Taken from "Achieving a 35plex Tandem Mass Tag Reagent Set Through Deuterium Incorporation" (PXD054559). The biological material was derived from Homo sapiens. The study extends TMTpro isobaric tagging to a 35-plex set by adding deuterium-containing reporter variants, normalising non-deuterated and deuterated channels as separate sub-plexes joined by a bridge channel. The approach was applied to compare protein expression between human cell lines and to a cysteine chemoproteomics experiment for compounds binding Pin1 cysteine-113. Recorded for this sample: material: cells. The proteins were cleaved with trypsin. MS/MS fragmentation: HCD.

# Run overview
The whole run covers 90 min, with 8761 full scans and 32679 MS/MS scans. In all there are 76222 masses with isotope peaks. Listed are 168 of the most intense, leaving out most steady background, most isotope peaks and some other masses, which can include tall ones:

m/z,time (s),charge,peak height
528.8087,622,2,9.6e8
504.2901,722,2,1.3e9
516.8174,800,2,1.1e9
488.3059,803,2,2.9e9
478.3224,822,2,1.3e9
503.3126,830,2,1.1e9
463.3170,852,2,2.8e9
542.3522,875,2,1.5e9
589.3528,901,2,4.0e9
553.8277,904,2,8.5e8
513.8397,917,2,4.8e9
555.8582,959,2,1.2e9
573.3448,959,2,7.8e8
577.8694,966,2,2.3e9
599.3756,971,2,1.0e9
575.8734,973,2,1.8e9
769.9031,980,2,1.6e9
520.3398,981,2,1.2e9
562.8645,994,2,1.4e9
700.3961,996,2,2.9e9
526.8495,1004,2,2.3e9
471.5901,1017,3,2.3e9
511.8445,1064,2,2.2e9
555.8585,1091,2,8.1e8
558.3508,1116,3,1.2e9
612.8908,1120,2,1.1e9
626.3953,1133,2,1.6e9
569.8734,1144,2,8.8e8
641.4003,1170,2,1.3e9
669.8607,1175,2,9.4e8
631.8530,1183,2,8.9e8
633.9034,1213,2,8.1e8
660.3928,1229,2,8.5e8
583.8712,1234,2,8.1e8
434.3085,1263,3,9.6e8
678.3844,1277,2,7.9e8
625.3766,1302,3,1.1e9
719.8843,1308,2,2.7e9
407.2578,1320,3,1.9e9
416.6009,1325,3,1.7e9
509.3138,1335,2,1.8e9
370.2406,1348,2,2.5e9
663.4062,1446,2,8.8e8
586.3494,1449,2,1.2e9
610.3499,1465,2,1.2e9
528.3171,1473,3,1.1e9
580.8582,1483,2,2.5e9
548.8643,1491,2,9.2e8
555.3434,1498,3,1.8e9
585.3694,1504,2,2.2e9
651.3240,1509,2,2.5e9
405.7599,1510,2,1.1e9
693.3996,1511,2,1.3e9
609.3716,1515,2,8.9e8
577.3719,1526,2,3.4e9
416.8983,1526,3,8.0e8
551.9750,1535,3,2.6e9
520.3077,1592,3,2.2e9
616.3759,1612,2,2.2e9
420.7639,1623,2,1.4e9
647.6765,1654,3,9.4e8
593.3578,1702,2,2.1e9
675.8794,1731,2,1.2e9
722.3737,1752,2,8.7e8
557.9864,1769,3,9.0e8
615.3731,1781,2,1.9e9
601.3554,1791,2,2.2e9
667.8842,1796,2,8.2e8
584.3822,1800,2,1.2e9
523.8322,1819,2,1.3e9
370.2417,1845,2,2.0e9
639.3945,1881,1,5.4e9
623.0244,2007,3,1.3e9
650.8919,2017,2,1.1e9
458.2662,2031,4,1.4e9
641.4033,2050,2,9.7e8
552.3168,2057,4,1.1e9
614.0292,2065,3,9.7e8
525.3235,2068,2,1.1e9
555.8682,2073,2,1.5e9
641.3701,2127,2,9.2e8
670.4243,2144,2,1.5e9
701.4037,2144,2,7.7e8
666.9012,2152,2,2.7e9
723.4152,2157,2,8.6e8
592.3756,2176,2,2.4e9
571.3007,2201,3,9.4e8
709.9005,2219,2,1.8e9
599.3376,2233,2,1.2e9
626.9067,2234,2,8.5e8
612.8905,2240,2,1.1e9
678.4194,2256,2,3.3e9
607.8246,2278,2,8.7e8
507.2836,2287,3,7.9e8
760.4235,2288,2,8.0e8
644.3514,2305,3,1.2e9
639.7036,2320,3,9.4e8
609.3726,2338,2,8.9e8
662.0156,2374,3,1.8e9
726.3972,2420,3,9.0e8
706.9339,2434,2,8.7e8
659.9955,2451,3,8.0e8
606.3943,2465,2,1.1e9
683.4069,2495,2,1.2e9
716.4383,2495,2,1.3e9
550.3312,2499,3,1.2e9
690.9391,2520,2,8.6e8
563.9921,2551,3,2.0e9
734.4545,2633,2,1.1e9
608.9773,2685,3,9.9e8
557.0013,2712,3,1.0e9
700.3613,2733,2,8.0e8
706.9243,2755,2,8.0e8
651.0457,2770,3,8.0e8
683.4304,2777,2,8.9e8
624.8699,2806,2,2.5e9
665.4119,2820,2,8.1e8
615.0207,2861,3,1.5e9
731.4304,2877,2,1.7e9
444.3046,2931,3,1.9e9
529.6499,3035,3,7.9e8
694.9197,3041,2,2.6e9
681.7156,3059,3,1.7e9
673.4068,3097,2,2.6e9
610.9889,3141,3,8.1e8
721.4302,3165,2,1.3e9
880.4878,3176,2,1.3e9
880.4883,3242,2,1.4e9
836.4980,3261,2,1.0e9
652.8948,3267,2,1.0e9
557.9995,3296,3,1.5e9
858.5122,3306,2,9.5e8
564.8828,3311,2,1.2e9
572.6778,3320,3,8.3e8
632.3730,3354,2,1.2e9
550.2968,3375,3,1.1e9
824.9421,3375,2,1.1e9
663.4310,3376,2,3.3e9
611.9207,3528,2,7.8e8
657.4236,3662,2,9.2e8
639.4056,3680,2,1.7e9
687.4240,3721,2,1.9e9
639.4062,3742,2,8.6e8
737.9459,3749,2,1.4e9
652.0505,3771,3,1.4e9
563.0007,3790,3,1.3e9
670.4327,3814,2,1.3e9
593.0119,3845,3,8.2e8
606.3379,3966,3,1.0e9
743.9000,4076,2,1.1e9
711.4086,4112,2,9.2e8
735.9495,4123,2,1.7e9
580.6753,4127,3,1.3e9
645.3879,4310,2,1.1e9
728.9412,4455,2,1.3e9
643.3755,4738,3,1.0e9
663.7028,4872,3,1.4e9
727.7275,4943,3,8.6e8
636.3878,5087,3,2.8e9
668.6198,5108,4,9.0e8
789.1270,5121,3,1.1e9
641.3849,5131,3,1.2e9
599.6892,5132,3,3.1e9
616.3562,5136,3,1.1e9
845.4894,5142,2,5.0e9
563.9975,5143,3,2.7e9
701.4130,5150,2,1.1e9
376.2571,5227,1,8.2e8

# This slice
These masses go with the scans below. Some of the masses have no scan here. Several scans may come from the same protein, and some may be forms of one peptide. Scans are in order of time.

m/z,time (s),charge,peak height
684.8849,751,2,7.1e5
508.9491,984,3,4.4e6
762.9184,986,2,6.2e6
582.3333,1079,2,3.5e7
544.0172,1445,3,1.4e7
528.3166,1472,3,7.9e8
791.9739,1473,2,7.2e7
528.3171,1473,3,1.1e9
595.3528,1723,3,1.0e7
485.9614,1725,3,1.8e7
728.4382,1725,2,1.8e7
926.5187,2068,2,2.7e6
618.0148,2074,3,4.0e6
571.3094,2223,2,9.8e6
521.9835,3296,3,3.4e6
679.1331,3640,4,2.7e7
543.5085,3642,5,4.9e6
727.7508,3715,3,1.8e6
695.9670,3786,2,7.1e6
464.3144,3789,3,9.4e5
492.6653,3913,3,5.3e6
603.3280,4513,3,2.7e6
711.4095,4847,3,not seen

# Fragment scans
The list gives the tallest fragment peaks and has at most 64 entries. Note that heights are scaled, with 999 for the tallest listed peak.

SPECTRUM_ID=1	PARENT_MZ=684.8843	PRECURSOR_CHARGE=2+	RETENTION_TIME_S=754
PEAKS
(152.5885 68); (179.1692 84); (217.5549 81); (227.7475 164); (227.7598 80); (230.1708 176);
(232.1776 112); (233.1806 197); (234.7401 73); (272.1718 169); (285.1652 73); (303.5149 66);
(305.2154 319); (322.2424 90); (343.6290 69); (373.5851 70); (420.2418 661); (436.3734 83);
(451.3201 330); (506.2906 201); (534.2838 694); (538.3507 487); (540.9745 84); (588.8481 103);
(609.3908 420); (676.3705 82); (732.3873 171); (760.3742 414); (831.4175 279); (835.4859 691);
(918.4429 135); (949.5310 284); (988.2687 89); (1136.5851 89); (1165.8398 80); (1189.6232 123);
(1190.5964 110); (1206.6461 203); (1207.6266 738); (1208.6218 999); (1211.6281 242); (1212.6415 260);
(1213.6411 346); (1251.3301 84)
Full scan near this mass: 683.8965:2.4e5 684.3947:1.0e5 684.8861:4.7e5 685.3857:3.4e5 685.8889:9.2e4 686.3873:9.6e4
Assignments:
- tag ion, 305.2154
- b1+, 420.2418
- y1+, 451.3201
- a2+, 506.2906
- b2+, 534.2838
- y2+, 538.3507
- y3+, 609.3908
- parent-NH3++, 676.3705
- a4+, 732.3873
- b4+, 760.3742
- b5+, 831.4175
- y5+, 835.4859
- b6+, 918.4429
- y6+, 949.5310
Peptide candidates:
1) [+304.2071]-DNPEASK[+304.2071], probability 0.98
Source protein: Dedicator of cytokinesis protein 9 (DOCK9, Q9BZ29)

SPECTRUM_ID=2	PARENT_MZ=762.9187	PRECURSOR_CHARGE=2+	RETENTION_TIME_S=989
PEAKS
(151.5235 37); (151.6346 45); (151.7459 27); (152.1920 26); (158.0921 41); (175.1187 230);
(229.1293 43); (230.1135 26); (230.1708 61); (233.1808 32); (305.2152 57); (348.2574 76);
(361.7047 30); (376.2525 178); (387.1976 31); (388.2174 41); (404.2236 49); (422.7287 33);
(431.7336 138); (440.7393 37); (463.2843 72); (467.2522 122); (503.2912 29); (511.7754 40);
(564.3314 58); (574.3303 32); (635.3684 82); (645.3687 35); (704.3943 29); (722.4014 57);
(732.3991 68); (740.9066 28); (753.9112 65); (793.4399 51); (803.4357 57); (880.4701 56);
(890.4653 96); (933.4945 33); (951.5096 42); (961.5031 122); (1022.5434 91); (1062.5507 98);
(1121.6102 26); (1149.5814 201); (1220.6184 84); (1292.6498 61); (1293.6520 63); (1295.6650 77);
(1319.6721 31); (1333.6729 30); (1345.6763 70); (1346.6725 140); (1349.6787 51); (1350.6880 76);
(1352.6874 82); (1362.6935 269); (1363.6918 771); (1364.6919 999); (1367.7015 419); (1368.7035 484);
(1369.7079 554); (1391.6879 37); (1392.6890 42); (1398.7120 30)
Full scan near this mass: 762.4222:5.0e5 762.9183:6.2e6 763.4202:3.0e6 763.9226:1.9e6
Assignments:
- y1-NH3+, 158.0921
- y1+, 175.1187
- y2-NH3+, 229.1293
- internal-ASA, 230.1135
- tag ion, 305.2152
- a1+, 348.2574
- b1+, 376.2525
- y4-NH3+, 387.1976
- y4+, 404.2236
- b2+, 463.2843
- y5+, 503.2912
- b3+, 564.3314
- y6+, 574.3303
- b4+, 635.3684
- y7+, 645.3687
- b5-H2O+, 704.3943
- b5+, 722.4014
- y8+, 732.3991
- parent-H2O++, 753.9112
- b6+, 793.4399
- y9+, 803.4357
- b7+, 880.4701
- y10+, 890.4653
- b8-H2O+, 933.4945
- b8+, 951.5096
- y11+, 961.5031
- b9+, 1022.5434
- y12+, 1062.5507
- b10+, 1121.6102
- y13+, 1149.5814
Peptide candidates:
1) [+304.2071]-ASTASASAAVSAAR, probability 0.99
Source protein: Serine/threonine-protein kinase MARK2 (MARK2, Q7KZI7)

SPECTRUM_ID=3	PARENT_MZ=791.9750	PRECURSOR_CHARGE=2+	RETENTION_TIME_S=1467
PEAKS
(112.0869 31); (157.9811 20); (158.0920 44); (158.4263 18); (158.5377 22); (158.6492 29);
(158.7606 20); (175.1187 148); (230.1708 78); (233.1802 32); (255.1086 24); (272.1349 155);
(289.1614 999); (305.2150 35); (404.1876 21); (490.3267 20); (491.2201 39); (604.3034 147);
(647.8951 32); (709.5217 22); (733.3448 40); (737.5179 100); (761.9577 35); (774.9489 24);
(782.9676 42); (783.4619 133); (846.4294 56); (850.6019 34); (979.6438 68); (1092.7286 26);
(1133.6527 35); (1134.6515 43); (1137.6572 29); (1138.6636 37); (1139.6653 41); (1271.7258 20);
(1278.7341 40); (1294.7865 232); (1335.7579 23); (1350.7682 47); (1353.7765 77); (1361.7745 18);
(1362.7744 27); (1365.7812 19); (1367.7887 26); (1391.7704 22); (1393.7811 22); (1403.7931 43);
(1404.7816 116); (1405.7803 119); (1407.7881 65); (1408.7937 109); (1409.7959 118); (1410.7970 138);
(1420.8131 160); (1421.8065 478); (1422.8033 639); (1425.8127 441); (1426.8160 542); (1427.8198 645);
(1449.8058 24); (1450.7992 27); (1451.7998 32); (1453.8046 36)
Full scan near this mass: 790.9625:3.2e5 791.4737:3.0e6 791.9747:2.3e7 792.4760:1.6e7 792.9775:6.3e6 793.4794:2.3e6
Assignments:
- immonium R-NH3, 112.0869
- y1-NH3+, 158.0920
- y1+, 175.1187
- y2-NH3+, 272.1349
- y2+, 289.1614
- tag ion, 305.2150
- y3+, 404.1876
- y4+, 491.2201
- y5+, 604.3034
- b6++, 647.8951
- a1+, 709.5217
- y6+, 733.3448
- b1+, 737.5179
- parent-H2O++, 782.9676
- parent-NH3++, 783.4619
- y7+, 846.4294
- b2+, 850.6019
- b3+, 979.6438
- b4+, 1092.7286
- b6+, 1294.7865
Peptide candidates:
1) [+304.2071]-K[+304.2071]LELSDNR, probability 0.99
Source protein: Acidic leucine-rich nuclear phosphoprotein 32 family member A (ANP32A, P39687)

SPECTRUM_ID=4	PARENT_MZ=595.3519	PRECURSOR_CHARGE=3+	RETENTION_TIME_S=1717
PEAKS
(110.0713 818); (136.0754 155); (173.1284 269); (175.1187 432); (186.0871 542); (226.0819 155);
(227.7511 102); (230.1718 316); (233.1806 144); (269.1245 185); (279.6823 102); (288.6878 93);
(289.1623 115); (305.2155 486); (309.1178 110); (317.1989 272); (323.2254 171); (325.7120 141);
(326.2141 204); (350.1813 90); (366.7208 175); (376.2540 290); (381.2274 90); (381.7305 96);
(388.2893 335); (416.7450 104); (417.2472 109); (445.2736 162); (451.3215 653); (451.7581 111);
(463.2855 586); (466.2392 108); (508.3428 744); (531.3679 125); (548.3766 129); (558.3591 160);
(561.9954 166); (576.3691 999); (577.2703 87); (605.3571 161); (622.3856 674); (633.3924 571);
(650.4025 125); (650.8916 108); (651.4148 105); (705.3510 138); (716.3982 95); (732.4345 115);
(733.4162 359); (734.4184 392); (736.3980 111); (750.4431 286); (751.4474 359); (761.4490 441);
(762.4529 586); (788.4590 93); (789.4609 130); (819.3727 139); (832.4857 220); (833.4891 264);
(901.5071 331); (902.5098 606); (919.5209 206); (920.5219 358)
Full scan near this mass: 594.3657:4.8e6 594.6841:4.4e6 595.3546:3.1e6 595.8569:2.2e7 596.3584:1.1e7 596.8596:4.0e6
Assignments:
- internal-GQ, 186.0871
- tag ion, 305.2155
- b1+, 376.2540
- b2-H2O+, 445.2736
- y1+, 451.3215
- b2+, 463.2855
- y2+, 508.3428
- a3+, 548.3766
- b3-H2O+, 558.3591
- b3+, 576.3691
- y3-NH3+, 605.3571
- y3+, 622.3856
- b4+, 633.3924
- y4-H2O+, 732.4345
- y4-NH3+, 733.4162
- y4-NH3+ isotope, 734.4184
- y4+, 750.4431
- y4+ isotope, 751.4474
- b5+, 761.4490
- b5+ isotope, 762.4529
- b6+, 832.4857
- b6+ isotope, 833.4891
- b7-H2O+, 901.5071
- b7-H2O+ isotope, 902.5098
- b7+, 919.5209
- b7+ isotope, 920.5219
Peptide candidates:
1) [+304.2071]-ASLGQASIQNGK[+304.2071] via the M+2 peak, probability 0.99
Source protein: Serine/threonine-protein kinase MARK2 (MARK2, Q7KZI7)

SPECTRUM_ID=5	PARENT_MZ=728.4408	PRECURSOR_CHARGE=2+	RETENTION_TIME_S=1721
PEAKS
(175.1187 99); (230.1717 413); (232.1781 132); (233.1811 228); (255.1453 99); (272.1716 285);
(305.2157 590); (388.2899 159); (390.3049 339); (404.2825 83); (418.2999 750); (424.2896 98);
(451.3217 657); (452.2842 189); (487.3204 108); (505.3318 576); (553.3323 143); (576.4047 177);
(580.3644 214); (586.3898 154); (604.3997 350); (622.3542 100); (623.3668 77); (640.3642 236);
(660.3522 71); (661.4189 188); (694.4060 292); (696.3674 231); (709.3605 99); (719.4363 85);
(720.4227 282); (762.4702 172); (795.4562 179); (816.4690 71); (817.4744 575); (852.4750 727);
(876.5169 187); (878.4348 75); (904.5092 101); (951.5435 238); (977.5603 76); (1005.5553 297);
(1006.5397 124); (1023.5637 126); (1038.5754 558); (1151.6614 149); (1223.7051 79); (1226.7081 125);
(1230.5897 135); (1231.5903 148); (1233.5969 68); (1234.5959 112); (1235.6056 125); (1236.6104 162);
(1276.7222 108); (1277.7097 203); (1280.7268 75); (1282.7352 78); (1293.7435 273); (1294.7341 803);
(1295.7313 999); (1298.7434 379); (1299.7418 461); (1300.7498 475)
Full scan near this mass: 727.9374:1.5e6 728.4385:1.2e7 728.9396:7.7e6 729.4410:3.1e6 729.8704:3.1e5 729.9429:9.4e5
Assignments:
- tag ion, 305.2157
- a1+, 390.3049
- b1+, 418.2999
- y1+, 451.3217
- b2-H2O+, 487.3204
- b2+, 505.3318
- a3+, 576.4047
- y2+, 580.3644
- b3-H2O+, 586.3898
- b3+, 604.3997
- b4+, 661.4189
- y3+, 694.4060
- parent-H2O++, 719.4363
- b5+, 762.4702
- y4+, 795.4562
- y5+, 852.4750
- b6+, 876.5169
- y6+, 951.5435
- a7+, 977.5603
- b7+, 1005.5553
- y7+, 1038.5754
Peptide candidates:
1) [+304.2071]-LSVGTNEK[+304.2071], probability 0.99
Source protein: Replication factor C subunit 5 (RFC5, P40937)

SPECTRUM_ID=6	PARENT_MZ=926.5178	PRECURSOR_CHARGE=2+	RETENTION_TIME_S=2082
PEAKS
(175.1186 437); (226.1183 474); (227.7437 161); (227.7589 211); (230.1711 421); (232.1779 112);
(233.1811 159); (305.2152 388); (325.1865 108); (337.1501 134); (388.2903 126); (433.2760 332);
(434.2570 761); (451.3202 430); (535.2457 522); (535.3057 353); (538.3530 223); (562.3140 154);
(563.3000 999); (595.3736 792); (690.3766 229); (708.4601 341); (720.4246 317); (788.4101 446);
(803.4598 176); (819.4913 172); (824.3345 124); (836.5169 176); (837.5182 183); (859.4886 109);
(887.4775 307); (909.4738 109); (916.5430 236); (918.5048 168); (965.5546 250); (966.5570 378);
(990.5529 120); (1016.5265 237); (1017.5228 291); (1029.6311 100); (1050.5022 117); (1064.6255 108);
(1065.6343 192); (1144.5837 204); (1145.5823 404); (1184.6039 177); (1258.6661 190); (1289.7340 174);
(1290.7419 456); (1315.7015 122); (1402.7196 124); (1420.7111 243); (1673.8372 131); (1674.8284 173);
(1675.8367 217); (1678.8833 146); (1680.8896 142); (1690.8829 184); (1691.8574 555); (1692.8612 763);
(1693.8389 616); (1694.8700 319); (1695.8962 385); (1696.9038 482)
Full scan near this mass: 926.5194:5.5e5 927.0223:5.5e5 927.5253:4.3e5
Assignments:
- tag ion, 305.2152
- internal-PQV, 325.1865
- b1+, 434.2570
- y1+, 451.3202
- a2+, 535.3057
- y2+, 538.3530
- b2+, 563.3000
- y3+, 595.3736
- y4+, 708.4601
- b4+, 788.4101
- y5-NH3+, 819.4913
- y5+, 836.5169
- y5+ isotope, 837.5182
- a5+, 859.4886
- b5+, 887.4775
- y6+, 965.5546
- b6+, 1016.5265
- b6+ isotope, 1017.5228
- y7+, 1064.6255
- b7+, 1144.5837
- y9+, 1289.7340
Peptide candidates:
1) [+304.2071]-EEPQVEQLGSK[+304.2071], probability 0.99
Source protein: Uncharacterized protein C6orf47 (C6orf47, O95873)

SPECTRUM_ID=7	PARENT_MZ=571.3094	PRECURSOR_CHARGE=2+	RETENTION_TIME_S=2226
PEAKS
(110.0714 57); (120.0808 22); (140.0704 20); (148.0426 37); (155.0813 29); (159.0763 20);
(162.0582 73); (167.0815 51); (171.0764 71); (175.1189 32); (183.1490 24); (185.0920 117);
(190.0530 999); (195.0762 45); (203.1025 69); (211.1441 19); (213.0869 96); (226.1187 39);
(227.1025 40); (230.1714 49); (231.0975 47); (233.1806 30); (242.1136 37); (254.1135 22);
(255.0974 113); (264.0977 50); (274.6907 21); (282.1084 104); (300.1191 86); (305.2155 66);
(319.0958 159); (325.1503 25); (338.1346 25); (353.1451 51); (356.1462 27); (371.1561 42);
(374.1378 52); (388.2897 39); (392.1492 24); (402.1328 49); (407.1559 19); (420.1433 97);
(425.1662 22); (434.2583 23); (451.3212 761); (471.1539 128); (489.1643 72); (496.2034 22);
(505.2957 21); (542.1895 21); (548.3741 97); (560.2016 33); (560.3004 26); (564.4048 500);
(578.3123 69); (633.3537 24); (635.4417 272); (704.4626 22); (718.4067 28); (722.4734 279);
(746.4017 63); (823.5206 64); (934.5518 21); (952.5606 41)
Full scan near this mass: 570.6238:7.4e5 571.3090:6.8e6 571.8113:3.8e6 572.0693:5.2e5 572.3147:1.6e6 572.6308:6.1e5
Assignments:
- internal-SA, 159.0763
- a1+, 162.0582
- b1+, 190.0530
- internal-ET-CO, 203.1025
- internal-ET-H2O, 213.0869
- internal-ET, 231.0975
- b2-CH4SO+, 255.0974
- tag ion, 305.2155
- b2+, 319.0958
- b3-CH4SO+, 356.1462
- a3+, 392.1492
- b3-H2O+, 402.1328
- b3+, 420.1433
- y1+, 451.3212
- b4-H2O+, 489.1643
- b5-H2O+, 560.2016
- y2+, 564.4048
- y3+, 635.4417
- y4-H2O+, 704.4626
- y4+, 722.4734
- y5+, 823.5206
- y6-H2O+, 934.5518
- y6+, 952.5606
Peptide candidates:
1) [+42.0106]-M[+15.9949]ETSALK[+304.2071], probability 0.99
Source protein: Replication factor C subunit 5 (RFC5, P40937)

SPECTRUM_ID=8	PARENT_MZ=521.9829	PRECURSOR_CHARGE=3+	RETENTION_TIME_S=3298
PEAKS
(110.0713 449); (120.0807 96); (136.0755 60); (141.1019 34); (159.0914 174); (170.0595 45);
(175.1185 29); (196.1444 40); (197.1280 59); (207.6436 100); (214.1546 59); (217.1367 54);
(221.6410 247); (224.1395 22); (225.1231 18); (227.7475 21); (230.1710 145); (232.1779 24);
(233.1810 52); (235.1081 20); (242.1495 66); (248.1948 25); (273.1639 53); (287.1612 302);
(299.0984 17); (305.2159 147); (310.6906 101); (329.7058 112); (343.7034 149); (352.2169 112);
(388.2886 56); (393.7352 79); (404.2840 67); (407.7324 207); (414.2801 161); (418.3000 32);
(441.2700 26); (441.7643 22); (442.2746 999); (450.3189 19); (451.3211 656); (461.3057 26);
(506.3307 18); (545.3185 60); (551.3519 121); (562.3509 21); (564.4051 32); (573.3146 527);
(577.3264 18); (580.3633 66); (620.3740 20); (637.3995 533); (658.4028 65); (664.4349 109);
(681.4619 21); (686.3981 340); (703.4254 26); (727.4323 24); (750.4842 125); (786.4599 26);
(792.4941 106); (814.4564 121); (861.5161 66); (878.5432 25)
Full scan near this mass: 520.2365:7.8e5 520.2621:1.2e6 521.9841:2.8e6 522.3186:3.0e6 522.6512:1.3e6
Assignments:
- immonium H, 110.0713
- immonium W, 159.0914
- internal-LQ-CO, 214.1546
- b1++, 221.6410
- internal-LQ, 242.1495
- b2++, 287.1612
- tag ion, 305.2159
- y2-NH3++, 310.6906
- b3++, 343.7034
- b4++, 407.7324
- a1+, 414.2801
- b1+, 442.2746
- y1+, 451.3211
- a2+, 545.3185
- b2+, 573.3146
- y2-NH3+, 620.3740
- y2+, 637.3995
- a3+, 658.4028
- b3+, 686.3981
- y3+, 750.4842
- a4+, 786.4599
- b4+, 814.4564
- y4-NH3+, 861.5161
- y4+, 878.5432
Peptide candidates:
1) [+304.2071]-HMLQIWK[+304.2071], probability 0.99
Source protein: Tetratricopeptide repeat protein 7B (TTC7B, Q86TV6)

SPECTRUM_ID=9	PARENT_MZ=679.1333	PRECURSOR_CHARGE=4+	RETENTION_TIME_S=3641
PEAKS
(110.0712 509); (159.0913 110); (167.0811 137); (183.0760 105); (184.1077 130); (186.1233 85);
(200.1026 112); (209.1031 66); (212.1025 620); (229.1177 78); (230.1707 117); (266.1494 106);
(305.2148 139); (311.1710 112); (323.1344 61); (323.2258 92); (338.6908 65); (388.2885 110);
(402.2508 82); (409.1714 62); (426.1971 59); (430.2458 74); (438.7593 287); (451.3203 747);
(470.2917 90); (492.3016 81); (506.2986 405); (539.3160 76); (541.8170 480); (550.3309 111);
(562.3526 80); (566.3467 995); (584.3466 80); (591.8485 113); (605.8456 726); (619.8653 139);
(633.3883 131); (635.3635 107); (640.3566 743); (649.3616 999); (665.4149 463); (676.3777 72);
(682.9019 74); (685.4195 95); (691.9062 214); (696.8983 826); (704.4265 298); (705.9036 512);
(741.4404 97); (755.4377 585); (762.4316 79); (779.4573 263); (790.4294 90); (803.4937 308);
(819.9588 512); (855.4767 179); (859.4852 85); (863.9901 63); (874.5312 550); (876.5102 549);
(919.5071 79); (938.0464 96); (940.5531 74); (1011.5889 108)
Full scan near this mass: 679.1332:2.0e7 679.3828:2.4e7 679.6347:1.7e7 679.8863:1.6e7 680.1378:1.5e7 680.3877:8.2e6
Assignments:
- immonium H, 110.0712
- internal-PN-CO, 184.1077
- internal-AQ, 200.1026
- internal-AH, 209.1031
- internal-PN, 212.1025
- internal-VE, 229.1177
- tag ion, 305.2148
- internal-PNV, 311.1710
- internal-EAQP, 426.1971
- y5-NH3++, 430.2458
- y5++, 438.7593
- y1+, 451.3203
- b8++, 506.2986
- b9++, 541.8170
- b3+, 562.3526
- y2+, 566.3467
- b10++, 605.8456
- b4+, 633.3883
- b11-H2O++, 640.3566
- b11++, 649.3616
- y3+, 665.4149
- b12-H2O++, 696.8983
- b5+, 704.4265
- b12++, 705.9036
- b13++, 755.4377
- y4-NH3+, 762.4316
- y4+, 779.4573
- b6+, 803.4937
- b14++, 819.9588
- b15++, 855.4767
- y5-NH3+, 859.4852
- b7+, 874.5312
- y5+, 876.5102
- b16++, 919.5071
- b8+, 1011.5889
Peptide candidates:
1) [+304.2071]-GSLAAVAHAQSLVEAQPNVDK[+304.2071], probability 0.99
Source protein: 2-oxoglutarate dehydrogenase complex component E1 (OGDH, Q02218)

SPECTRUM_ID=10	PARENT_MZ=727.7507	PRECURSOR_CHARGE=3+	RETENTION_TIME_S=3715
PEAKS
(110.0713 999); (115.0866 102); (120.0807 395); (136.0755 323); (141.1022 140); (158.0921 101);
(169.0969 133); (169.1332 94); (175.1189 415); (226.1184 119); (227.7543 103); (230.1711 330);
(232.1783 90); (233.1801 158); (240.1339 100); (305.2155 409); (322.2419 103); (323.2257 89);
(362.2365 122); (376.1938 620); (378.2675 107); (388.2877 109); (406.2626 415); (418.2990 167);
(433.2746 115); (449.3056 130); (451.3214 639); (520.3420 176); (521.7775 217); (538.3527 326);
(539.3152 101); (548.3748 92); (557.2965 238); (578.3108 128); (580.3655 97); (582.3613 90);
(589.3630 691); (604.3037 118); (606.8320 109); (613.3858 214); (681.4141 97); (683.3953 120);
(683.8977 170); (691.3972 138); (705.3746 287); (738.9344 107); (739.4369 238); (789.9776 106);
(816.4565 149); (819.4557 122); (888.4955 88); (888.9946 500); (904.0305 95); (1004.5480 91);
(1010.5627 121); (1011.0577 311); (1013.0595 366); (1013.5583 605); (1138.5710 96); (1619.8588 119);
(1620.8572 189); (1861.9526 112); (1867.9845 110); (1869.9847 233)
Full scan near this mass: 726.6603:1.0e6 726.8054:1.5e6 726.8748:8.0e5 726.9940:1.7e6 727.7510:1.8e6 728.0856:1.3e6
Assignments:
- y1-NH3+, 158.0921
- y1+, 175.1189
- tag ion, 305.2155
- y3+, 376.1938
- a1+, 378.2675
- b1+, 406.2626
- y5+, 604.3037
- b7++, 683.3953
- b7++ isotope, 683.8977
- b4+, 705.3746
- y10++, 738.9344
- y7+, 816.4565
- y13++, 888.4955
Peptide candidates:
1) [+304.2071]-TPSDVK[+304.2071]ELVLDNSR, probability 0.90
Source protein: Acidic leucine-rich nuclear phosphoprotein 32 family member A (ANP32A, P39687)

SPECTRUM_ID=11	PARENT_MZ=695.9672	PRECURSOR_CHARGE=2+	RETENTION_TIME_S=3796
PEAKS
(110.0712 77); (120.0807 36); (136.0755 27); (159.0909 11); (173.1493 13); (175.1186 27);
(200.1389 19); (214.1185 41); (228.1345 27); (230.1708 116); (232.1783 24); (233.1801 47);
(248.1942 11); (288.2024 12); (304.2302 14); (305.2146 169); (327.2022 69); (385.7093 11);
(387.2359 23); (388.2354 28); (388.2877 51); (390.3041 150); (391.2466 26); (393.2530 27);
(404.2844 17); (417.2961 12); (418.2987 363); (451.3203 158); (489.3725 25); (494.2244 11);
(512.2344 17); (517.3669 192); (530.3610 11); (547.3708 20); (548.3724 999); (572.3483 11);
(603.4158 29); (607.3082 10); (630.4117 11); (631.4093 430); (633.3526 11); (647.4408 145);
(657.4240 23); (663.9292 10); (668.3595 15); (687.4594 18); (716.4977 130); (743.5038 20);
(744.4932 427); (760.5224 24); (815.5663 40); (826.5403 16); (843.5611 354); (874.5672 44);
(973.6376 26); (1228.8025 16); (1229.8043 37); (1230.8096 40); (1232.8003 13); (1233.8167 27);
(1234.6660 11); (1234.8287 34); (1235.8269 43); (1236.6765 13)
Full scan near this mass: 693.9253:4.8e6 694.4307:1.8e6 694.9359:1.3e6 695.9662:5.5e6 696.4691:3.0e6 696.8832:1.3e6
Assignments:
- internal-NI-CO, 200.1389
- internal-VN, 214.1185
- internal-NI, 228.1345
- tag ion, 305.2146
- internal-VNI, 327.2022
- a1+, 390.3041
- b1+, 418.2987
- y1+, 451.3203
- a2+, 489.3725
- b2+, 517.3669
- y2-H2O+, 530.3610
- y2+, 548.3724
- a3+, 603.4158
- y3-NH3+, 630.4117
- b3+, 631.4093
- y3+, 647.4408
- parent-NH3++, 687.4594
- a4+, 716.4977
- y4-NH3+, 743.5038
- b4+, 744.4932
- y4+, 760.5224
- a5+, 815.5663
- b5-NH3+, 826.5403
- b5+, 843.5611
- y5+, 874.5672
- y6+, 973.6376
Peptide candidates:
1) [+304.2071]-LVNIVPK[+304.2071], probability 0.99
Source protein: Periphilin-1 (PPHLN1, Q8NEY8)

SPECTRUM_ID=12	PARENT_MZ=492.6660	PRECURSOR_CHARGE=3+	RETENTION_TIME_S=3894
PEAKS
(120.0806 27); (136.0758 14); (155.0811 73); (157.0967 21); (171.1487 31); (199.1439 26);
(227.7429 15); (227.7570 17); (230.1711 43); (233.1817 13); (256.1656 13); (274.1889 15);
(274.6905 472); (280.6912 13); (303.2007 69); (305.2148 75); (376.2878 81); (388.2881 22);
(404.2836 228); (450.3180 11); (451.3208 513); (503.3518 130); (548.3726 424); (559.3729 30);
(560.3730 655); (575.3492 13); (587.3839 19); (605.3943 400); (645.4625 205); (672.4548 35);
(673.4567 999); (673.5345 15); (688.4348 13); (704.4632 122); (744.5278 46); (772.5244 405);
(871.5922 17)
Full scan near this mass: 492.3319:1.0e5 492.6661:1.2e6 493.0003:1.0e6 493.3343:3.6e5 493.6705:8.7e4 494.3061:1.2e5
Assignments:
- internal-GP, 155.0811
- internal-VG, 157.0967
- internal-VV-CO, 171.1487
- internal-VV, 199.1439
- internal-VVG, 256.1656
- y2++, 274.6905
- y3++, 303.2007
- tag ion, 305.2148
- a1+, 376.2878
- b1+, 404.2836
- y1+, 451.3208
- b2+, 503.3518
- y2+, 548.3726
- b3+, 560.3730
- y3-H2O+, 587.3839
- y3+, 605.3943
- a4+, 645.4625
- b4+, 673.4567
- y4+, 704.4632
- a5+, 744.5278
- b5+, 772.5244
- b6+, 871.5922
Peptide candidates:
1) [+304.2071]-VVGLVVGPK[+304.2071], probability 0.99
Source protein: RNA-binding E3 ubiquitin-protein ligase MEX3C (MEX3C, Q5U5Q3) (or a close relative)

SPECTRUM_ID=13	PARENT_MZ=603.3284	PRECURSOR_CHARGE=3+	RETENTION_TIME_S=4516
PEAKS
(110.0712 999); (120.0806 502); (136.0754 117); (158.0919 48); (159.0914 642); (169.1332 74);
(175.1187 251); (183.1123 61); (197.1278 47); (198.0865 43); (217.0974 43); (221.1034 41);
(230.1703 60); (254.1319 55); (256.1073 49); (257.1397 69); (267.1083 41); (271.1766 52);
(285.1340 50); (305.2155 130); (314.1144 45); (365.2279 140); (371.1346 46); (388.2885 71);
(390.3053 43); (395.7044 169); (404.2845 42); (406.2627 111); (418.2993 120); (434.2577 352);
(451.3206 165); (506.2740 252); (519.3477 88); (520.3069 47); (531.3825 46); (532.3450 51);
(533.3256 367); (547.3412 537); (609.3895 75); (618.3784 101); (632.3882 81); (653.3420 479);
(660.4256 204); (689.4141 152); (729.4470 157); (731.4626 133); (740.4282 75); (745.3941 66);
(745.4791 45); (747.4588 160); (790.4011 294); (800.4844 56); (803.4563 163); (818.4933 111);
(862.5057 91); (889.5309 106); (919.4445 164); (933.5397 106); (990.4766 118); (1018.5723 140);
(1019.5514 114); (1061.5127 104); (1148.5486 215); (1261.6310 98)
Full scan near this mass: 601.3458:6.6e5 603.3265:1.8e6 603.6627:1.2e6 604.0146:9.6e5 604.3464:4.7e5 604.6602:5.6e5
Assignments:
- immonium H, 110.0712
- immonium F, 120.0806
- y1-NH3+, 158.0919
- y1+, 175.1187
- internal-HF-CO, 257.1397
- internal-EH, 267.1083
- y2-NH3+, 271.1766
- internal-HF, 285.1340
- tag ion, 305.2155
- y6++, 395.7044
- a1+, 406.2627
- b1+, 434.2577
- y4+, 506.2740
- a2+, 519.3477
- b2+, 547.3412
- y5+, 653.3420
- b3+, 660.4256
- b4-H2O+, 729.4470
- b4+, 747.4588
- y6+, 790.4011
- b5-H2O+, 800.4844
- b5+, 818.4933
- b6+, 889.5309
- y7+, 919.4445
- y8+, 990.4766
- b7+, 1018.5723
- y9+, 1061.5127
- y10+, 1148.5486
- y11+, 1261.6310
Peptide candidates:
1) [+304.2071]-EILSAAEHFSMIR, probability 0.60
2) [+304.2071]-EIISAAEHFSMIR, probability 0.40
The I/L forms fit the peaks equally well.
Source protein: RNA-binding E3 ubiquitin-protein ligase MEX3C (MEX3C, Q5U5Q3) (or a close relative)

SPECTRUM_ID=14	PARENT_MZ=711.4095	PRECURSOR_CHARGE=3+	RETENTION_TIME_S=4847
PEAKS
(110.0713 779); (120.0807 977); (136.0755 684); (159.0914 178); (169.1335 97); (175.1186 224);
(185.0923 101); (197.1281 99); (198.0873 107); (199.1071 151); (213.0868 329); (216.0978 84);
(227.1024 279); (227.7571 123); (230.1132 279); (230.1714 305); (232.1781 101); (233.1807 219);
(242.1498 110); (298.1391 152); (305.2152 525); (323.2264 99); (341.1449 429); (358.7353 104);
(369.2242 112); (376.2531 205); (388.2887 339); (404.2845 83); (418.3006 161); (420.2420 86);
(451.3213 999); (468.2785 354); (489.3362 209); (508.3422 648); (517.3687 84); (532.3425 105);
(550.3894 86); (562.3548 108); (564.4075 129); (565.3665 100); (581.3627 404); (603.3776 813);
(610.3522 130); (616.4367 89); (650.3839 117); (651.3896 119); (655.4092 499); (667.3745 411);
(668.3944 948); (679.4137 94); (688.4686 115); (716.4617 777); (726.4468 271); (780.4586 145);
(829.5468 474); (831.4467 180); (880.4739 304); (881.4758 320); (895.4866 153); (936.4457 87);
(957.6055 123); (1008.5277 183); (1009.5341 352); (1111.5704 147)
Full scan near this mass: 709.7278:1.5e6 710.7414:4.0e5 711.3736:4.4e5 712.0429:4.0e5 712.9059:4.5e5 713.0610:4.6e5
Assignments:
- immonium F, 120.0807
- tag ion, 305.2152
- b1+, 376.2531
- y1+, 451.3213
- b2+, 489.3362
- y2+, 508.3422
- b3+, 603.3776
- y3+, 655.4092
- a4+, 688.4686
- b4+, 716.4617
- y4+, 726.4468
- b5+, 829.5468
- b6+, 957.6055
Peptide candidates:
1) [+304.2071]-ALNILQSTNM[+15.9949]AFGK[+304.2071], probability 0.99
Source protein: Replication factor C subunit 5 (RFC5, P40937)

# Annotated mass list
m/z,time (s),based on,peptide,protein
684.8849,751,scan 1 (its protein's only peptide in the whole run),[+304.2071]-DNPEASK[+304.2071],DOCK9 (rests on one peptide)
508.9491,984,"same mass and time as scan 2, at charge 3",[+304.2071]-ASTASASAAVSAAR,MARK2
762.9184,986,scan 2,[+304.2071]-ASTASASAAVSAAR,MARK2
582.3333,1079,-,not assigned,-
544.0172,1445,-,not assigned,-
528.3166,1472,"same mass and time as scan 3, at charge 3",[+304.2071]-K[+304.2071]LELSDNR,ANP32A
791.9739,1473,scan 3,[+304.2071]-K[+304.2071]LELSDNR,ANP32A
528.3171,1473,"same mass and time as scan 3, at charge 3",[+304.2071]-K[+304.2071]LELSDNR,ANP32A
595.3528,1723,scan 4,[+304.2071]-ASLGQASIQNGK[+304.2071] via the M+2 peak,MARK2
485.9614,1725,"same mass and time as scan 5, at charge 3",[+304.2071]-LSVGTNEK[+304.2071],RFC5
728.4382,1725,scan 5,[+304.2071]-LSVGTNEK[+304.2071],RFC5
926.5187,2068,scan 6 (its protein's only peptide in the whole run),[+304.2071]-EEPQVEQLGSK[+304.2071],C6orf47 (rests on one peptide)
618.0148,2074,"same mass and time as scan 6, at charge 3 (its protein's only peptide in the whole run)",[+304.2071]-EEPQVEQLGSK[+304.2071],C6orf47 (rests on one peptide)
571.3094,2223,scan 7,[+42.0106]-M[+15.9949]ETSALK[+304.2071],RFC5
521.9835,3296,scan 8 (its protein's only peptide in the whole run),[+304.2071]-HMLQIWK[+304.2071],TTC7B (rests on one peptide)
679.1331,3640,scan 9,[+304.2071]-GSLAAVAHAQSLVEAQPNVDK[+304.2071],OGDH
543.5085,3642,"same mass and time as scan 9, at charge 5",[+304.2071]-GSLAAVAHAQSLVEAQPNVDK[+304.2071],OGDH
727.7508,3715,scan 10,[+304.2071]-TPSDVK[+304.2071]ELVLDNSR,ANP32A
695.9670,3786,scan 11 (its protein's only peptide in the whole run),[+304.2071]-LVNIVPK[+304.2071],PPHLN1 (rests on one peptide)
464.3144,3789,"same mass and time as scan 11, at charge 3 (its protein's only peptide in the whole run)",[+304.2071]-LVNIVPK[+304.2071],PPHLN1 (rests on one peptide)
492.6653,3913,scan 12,[+304.2071]-VVGLVVGPK[+304.2071],MEX3C (or a close relative)
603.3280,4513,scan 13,[+304.2071]-EILSAAEHFSMIR (I or L uncertain),MEX3C (or a close relative)
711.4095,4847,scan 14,[+304.2071]-ALNILQSTNM[+15.9949]AFGK[+304.2071],RFC5

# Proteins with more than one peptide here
- Scans 2 and 4: 2 peptides of Serine/threonine-protein kinase MARK2 (MARK2, Q7KZI7). These scans cover residues 492-503 and 513-526 of its 788 residues.
- Scans 3 and 10: 2 peptides of Acidic leucine-rich nuclear phosphoprotein 32 family member A (ANP32A, P39687). These scans cover residues 15-28 and 68-75 of its 249 residues.
- Scans 5, 7 and 14: 3 peptides of Replication factor C subunit 5 (RFC5, P40937). These scans cover residues 1-7, 216-229 and 312-319 of its 340 residues.
- Scans 12 and 13: 2 peptides of RNA-binding E3 ubiquitin-protein ligase MEX3C (MEX3C, Q5U5Q3). These scans cover residues 292-304 and 337-345 of its 659 residues. Each could also come from a close relative.